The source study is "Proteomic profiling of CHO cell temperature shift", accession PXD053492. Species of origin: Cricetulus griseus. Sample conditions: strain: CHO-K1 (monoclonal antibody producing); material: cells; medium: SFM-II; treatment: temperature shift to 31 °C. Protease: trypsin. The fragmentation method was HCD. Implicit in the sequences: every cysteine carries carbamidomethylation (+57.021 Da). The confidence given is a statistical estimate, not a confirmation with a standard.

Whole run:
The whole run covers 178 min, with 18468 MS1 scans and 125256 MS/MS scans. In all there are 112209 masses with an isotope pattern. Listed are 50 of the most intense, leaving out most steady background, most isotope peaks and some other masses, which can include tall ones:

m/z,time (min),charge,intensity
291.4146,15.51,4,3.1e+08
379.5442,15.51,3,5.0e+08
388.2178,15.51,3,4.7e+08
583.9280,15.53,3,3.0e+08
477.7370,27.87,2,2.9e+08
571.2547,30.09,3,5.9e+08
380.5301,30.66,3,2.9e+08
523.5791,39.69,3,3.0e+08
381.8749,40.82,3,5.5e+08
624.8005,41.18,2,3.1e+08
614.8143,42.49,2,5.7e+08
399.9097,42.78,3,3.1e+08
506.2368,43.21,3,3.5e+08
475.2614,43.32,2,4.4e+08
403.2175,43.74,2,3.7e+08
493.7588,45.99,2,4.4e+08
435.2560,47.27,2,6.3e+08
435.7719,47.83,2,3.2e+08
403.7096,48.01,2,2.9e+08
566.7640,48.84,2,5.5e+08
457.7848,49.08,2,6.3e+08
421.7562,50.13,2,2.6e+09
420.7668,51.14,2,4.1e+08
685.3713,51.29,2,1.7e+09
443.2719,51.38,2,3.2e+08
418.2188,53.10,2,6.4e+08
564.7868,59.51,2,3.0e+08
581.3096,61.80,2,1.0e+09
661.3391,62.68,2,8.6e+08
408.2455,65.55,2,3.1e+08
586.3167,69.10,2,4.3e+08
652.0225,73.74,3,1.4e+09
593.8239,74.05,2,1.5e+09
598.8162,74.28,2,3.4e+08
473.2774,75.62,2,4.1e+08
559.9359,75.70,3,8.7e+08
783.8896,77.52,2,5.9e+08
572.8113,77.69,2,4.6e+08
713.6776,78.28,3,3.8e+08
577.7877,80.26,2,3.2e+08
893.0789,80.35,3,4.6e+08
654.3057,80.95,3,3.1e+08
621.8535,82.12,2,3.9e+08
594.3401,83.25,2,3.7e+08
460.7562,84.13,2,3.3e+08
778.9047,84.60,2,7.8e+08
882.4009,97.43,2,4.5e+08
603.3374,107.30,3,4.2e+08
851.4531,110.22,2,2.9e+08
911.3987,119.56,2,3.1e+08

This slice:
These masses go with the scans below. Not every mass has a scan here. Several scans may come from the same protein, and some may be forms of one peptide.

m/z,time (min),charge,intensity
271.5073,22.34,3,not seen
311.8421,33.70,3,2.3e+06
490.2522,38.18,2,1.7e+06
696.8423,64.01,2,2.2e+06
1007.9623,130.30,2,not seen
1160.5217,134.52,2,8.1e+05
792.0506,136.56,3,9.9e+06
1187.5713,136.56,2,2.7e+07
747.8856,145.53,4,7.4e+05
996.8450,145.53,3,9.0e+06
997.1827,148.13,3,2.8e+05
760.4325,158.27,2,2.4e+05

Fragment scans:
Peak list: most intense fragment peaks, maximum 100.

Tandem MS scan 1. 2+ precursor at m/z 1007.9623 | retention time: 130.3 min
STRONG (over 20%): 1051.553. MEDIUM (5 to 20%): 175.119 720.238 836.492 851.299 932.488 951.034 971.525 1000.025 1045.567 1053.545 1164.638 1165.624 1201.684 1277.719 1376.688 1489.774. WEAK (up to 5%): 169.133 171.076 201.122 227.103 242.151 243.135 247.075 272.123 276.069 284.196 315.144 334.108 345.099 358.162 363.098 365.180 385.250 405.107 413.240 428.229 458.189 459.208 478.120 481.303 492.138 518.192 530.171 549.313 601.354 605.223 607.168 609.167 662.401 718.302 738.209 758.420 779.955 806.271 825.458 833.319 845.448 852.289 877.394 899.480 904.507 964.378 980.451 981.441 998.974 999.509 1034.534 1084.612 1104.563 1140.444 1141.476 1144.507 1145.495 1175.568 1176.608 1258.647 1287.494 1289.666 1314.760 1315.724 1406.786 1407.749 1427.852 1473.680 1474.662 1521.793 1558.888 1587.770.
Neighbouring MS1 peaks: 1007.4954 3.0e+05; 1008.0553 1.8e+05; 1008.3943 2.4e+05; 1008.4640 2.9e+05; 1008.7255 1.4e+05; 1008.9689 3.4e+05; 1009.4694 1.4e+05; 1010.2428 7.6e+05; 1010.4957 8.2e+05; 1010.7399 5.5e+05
Proposed peptides:
1. MDSCDELIPEYLNFIR (99%)
Marked peaks:
y1: 175.119
y4: 549.313
y5: 662.401
y6: 825.458
y8: 1051.553
y9: 1164.638
y10: 1277.719
y11: 1406.786
y12: 1521.793
b2: 247.075
b3: 334.108
b5: 609.167
b6: 738.209
b7: 851.299
b8: 964.378
y8-NH3: 1034.534
precursor-H2O++: 998.974
int PE: 227.103
int EL: 243.135
int DEL: 358.162
int DSC: 363.098
int CDE: 405.107
int DSCD: 478.120
int SCDE: 492.138
int CDEL: 518.192

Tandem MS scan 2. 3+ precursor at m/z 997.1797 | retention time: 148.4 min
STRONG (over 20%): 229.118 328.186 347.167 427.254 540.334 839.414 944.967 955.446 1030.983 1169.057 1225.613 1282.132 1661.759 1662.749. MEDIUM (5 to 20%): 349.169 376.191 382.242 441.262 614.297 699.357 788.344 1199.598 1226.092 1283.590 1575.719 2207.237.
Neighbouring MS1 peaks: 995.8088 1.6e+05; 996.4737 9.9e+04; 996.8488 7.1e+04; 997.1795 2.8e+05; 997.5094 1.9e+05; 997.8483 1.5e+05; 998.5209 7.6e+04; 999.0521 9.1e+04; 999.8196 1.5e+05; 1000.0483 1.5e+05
Proposed peptides: unidentified

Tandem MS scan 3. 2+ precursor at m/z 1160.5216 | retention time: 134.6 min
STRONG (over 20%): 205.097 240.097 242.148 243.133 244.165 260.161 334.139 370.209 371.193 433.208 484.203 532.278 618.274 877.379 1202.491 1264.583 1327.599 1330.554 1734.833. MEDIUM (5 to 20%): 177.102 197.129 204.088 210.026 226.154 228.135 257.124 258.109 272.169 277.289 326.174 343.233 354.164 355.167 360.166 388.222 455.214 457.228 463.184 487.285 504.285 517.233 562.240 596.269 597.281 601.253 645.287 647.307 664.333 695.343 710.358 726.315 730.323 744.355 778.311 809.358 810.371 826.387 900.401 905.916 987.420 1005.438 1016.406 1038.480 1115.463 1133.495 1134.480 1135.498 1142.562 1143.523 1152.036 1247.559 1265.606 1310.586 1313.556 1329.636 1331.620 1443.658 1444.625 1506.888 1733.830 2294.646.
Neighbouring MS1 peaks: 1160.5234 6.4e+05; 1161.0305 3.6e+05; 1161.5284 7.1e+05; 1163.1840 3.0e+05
Proposed peptides:
1. GFEVVYMTEPIDEYCVQQL (99%)
Marked peaks:
y2: 260.161
y3: 388.222
y4: 487.285
y5: 647.307
y6: 810.371
y10: 1264.583
b2: 205.097
b3: 334.139
b4: 433.208
b5: 532.278
b6: 695.343
b7: 826.387
y2-H2O: 242.148
y2-NH3: 243.133
y3-H2O: 370.209
y3-NH3: 371.193
y10-NH3: 1247.559
b9-H2O: 1038.480
b10-H2O: 1135.498
a2: 177.102
a5: 504.285
precursor-NH3++: 1152.036
int PID: 326.174
int EPID: 455.214
int PIDEY: 618.274
int PIDEYC: 778.311

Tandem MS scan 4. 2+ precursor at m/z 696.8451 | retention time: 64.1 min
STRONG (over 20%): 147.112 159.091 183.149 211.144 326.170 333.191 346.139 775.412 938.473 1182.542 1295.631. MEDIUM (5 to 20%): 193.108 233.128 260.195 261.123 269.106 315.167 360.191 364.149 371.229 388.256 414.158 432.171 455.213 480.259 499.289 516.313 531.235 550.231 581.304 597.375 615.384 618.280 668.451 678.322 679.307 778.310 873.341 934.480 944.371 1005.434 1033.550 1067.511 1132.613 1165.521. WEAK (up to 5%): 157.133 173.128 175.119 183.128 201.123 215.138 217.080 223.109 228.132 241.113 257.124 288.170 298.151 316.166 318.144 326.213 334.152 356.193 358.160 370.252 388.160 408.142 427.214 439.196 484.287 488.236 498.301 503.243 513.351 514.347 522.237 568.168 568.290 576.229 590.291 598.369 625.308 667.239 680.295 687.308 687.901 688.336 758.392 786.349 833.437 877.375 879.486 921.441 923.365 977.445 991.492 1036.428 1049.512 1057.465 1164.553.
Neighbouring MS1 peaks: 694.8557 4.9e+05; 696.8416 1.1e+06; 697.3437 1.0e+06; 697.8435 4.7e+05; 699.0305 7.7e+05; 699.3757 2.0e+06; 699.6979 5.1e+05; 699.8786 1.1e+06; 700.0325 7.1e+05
Proposed peptides:
1. PIDEYCVQQLK (99%)
Marked peaks:
y1: 147.112
y2: 260.195
y3: 388.256
y4: 516.313
y5: 615.384
y6: 775.412
y7: 938.473
y8: 1067.511
y9: 1182.542
y10: 1295.631
b2: 211.144
b3: 326.170
b4: 455.213
b5: 618.280
b6: 778.310
b7: 877.375
b8: 1005.434
y3-NH3: 371.229
y4-H2O: 498.301
y4-NH3: 499.289
y6-NH3: 758.392
y7-NH3: 921.441
y8-H2O: 1049.512
y9-NH3: 1165.521
a2: 183.149
a8: 977.445
precursor-NH3++: 688.336
int VQ: 228.132
int QQ: 257.124
int VQQ: 356.193
int IDE: 358.160
int DEY: 408.142
int DEYC: 568.168

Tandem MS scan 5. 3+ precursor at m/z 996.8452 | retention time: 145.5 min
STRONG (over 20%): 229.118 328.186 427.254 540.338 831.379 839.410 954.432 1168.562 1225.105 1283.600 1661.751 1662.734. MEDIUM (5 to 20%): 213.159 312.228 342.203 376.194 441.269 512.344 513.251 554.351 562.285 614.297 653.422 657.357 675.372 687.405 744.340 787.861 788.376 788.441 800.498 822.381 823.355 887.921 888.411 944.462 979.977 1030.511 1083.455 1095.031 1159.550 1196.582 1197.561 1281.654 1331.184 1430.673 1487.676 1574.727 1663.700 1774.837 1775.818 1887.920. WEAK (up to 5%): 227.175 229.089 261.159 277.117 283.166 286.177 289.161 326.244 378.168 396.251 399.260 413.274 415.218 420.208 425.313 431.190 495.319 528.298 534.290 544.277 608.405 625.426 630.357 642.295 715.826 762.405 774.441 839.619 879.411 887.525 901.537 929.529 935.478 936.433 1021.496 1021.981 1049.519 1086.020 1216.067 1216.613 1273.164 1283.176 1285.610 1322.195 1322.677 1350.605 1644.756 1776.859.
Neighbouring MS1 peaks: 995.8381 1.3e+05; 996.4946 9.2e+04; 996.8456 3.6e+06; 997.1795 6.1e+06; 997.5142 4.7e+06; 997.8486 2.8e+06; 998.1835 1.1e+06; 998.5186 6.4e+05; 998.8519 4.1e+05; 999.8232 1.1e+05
Proposed peptides:
1. DLVVLLFETALLSSGFSLEDPQTHSNR (99%)
Marked peaks:
y2: 289.161
y3: 376.194
y4: 513.251
y5: 614.297
y7: 839.410
y7++: 420.208
y8: 954.432
y10: 1196.582
y11: 1283.600
y11++: 642.295
y12: 1430.673
y12++: 715.826
y13: 1487.676
y13++: 744.340
y14: 1574.727
y14++: 787.861
y15: 1661.751
y15++: 831.379
y16: 1774.837
y16++: 887.921
y17: 1887.920
y17++: 944.462
y18++: 979.977
y19++: 1030.511
y20++: 1095.031
y21++: 1168.562
y22++: 1225.105
y23++: 1281.654
y24++: 1331.184
b2: 229.118
b3: 328.186
b4: 427.254
b5: 540.338
b6: 653.422
b7: 800.498
b8: 929.529
y7-NH3: 822.381
y8-H2O: 936.433
y16-NH3++: 879.411
y19-H2O++: 1021.496
y19-NH3++: 1021.981
y20-H2O++: 1086.020
y21-H2O++: 1159.550
y24-H2O++: 1322.195
y24-NH3++: 1322.677
a4: 399.260
a5: 512.344
a6: 625.426
a8: 901.537
int LV: 213.159
int LL: 227.175
int LF: 261.159
int FE: 277.117
int TAL: 286.177
int LVV: 312.228
int VLL: 326.244
int FET: 378.168
int ETAL: 415.218
int LVVL: 425.313

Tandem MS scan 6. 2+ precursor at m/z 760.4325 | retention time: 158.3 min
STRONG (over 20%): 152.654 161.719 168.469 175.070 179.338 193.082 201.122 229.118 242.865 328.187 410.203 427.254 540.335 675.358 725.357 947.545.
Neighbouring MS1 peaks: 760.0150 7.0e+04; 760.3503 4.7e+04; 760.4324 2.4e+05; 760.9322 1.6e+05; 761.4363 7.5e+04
Relative to scan 5, this peptide measures about 1468.66 Da lighter. Shared peaks include scan 5's b2, b3, b4 and b5. Moved by the same mass: scan 5's y15 to 193.082 (y2 here).
Proposed peptides:
1. DLVVLLFETALLSS (90%)
Marked peaks:
y2: 193.082
b2: 229.118
b3: 328.187
b4: 427.254
b5: 540.335
y2-H2O: 175.070
a2: 201.122

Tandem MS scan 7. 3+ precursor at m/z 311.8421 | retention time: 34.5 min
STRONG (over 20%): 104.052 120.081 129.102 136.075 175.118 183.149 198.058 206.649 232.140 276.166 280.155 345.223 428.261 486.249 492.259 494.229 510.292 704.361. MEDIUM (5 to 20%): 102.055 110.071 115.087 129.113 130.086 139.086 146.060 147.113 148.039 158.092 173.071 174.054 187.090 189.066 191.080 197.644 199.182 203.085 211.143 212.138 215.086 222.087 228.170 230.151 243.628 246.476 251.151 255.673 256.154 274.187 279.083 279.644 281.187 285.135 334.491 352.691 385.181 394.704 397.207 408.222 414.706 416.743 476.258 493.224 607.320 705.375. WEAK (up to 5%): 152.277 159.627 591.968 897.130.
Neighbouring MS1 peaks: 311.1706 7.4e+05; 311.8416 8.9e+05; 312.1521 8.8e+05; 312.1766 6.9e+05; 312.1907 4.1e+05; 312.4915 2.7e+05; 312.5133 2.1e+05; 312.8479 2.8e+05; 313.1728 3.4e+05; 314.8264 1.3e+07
Proposed peptides:
1. TKPIW(+31.99)TR (90%)
Marked peaks:
y1: 175.118
y2: 276.166
y3: 494.229
y4: 607.320
y5: 704.361
y5++: 352.691
y6++: 416.743
b2: 230.151
y1-NH3: 158.092
y6-NH3++: 408.222
b2-H2O: 212.138
imm. R: 129.113

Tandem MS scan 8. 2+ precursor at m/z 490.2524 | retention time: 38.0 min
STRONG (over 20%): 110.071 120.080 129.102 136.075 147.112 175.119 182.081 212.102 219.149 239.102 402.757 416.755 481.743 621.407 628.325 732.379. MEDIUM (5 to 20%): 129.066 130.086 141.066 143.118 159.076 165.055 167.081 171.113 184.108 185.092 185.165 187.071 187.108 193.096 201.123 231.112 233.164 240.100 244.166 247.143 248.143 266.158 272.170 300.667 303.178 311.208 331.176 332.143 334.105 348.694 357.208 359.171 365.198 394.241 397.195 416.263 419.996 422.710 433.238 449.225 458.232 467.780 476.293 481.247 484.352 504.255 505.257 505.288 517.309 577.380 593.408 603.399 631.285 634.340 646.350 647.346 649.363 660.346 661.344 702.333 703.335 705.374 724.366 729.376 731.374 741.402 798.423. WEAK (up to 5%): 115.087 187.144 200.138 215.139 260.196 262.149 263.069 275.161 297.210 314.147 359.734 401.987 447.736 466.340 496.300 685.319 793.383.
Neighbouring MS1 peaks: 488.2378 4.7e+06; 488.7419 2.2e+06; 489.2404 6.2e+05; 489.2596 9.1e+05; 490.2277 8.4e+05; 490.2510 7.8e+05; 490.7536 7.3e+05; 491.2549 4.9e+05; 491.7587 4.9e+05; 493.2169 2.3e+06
Proposed peptides:
1. KHSQFIGY (65%)
2. something else (35%)
Marked peaks:
y1: 182.081
y2: 239.102
b2: 266.158
b4: 481.247
b6: 741.402
b7: 798.423
precursor-NH3++: 481.743
imm. H: 110.071
imm. F: 120.080
imm. Y: 136.075

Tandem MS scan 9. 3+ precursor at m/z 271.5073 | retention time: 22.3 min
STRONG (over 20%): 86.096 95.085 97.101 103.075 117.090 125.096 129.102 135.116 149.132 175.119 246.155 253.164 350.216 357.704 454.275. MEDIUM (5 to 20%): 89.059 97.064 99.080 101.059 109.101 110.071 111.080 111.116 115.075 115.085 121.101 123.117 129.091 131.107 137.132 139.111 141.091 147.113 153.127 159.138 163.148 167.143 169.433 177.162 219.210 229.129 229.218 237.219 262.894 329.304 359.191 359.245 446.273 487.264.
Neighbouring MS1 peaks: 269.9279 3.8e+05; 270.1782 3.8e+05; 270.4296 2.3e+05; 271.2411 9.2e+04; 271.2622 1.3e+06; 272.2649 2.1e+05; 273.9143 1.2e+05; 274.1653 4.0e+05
Proposed peptides:
1. IRPSIAR (95%)
Marked peaks:
y1: 175.119
y2: 246.155
y3: 359.245
y4: 446.273
y6++: 350.216
b4: 454.275
y2-NH3: 229.129
b2-NH3: 253.164
imm. L/I: 86.096

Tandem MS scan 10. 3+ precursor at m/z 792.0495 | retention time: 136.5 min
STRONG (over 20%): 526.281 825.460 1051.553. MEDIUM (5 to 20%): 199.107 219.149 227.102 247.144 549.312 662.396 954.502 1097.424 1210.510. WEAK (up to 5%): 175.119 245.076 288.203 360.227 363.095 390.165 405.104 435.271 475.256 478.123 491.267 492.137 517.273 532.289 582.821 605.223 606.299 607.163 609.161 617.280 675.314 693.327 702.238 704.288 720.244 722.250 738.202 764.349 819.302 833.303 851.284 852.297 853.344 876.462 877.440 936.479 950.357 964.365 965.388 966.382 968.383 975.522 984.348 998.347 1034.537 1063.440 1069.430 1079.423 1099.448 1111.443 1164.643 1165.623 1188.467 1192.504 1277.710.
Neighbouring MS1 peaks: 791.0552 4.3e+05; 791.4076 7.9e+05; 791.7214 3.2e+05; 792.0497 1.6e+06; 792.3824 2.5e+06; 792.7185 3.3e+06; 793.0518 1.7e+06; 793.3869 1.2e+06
Against scan 1, this peptide measures about 359.22 Da heavier. The peaks in common include scan 1's y1, y4, y5, y6, y8 and y9. Shifted by that mass: that scan's b2 to 606.299 (b5 here), b3 to 693.327 (b6 here), b5 to 968.383 (b8 here), b6 to 1097.424 (b9 here), b7 to 1210.510 (b10 here).
Proposed peptides:
1. VFIMDSCDELIPEYLNFIR (99%)
Marked peaks:
y1: 175.119
y2: 288.203
y3: 435.271
y4: 549.312
y5: 662.396
y6: 825.460
y7: 954.502
y8: 1051.553
y8++: 526.281
y9: 1164.643
y9++: 582.821
b2: 247.144
b3: 360.227
b4: 491.267
b5: 606.299
b6: 693.327
b8: 968.383
b9: 1097.424
b10: 1210.510
y4-NH3: 532.289
y8-NH3: 1034.537
y8-H2O++: 517.273
b6-H2O: 675.314
b9-H2O: 1079.423
b10-H2O: 1192.504
a2: 219.149
a9: 1069.430
int PE-CO: 199.107
int PE: 227.102
int DE: 245.076
int DSC: 363.095
int PEY: 390.165
int CDE: 405.104
int DSCD: 478.123
int SCDE: 492.137

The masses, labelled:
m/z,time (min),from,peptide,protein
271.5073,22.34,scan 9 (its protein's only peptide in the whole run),IRPSIAR,Cryzl1 (rests on one peptide)
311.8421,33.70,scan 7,TKPIW(+31.99)TR,"Heat shock protein 90 alpha (cytosolic), class B member 1 (A0A8C2MUK8)"
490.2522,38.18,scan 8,KHSQFIGY (uncertain),"Heat shock protein 90 alpha (cytosolic), class B member 1 (A0A8C2MUK8), if the peptide is right"
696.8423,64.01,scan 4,PIDEYCVQQLK,"Heat shock protein 90 alpha (cytosolic), class B member 1 (A0A8C2MUK8)"
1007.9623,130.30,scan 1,MDSCDELIPEYLNFIR,"Heat shock protein 90 alpha (cytosolic), class B member 1 (A0A8C2MUK8)"
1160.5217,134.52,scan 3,GFEVVYMTEPIDEYCVQQL,"Heat shock protein 90 alpha (cytosolic), class B member 1 (A0A8C2MUK8)"
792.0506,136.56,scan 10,VFIMDSCDELIPEYLNFIR,"Heat shock protein 90 alpha (cytosolic), class B member 1 (A0A8C2MUK8)"
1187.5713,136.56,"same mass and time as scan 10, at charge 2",VFIMDSCDELIPEYLNFIR,"Heat shock protein 90 alpha (cytosolic), class B member 1 (A0A8C2MUK8)"
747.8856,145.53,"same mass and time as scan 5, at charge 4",DLVVLLFETALLSSGFSLEDPQTHSNR,"Heat shock protein 90 alpha (cytosolic), class B member 1 (A0A8C2MUK8)"
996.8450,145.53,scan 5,DLVVLLFETALLSSGFSLEDPQTHSNR,"Heat shock protein 90 alpha (cytosolic), class B member 1 (A0A8C2MUK8)"
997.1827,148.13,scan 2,not assigned,-
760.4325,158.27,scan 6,DLVVLLFETALLSS,"Heat shock protein 90 alpha (cytosolic), class B member 1 (A0A8C2MUK8)"

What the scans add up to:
- Scans 1, 3, 4, 5, 6, 7 and 10: 7 peptides of Heat shock protein 90 alpha (cytosolic), class B member 1 (LOC100754792, A0A8C2MUK8). These scans cover residues 285-291, 360-378, 507-526 and 653-679 of its 724 residues. Scan 8 may belong here too.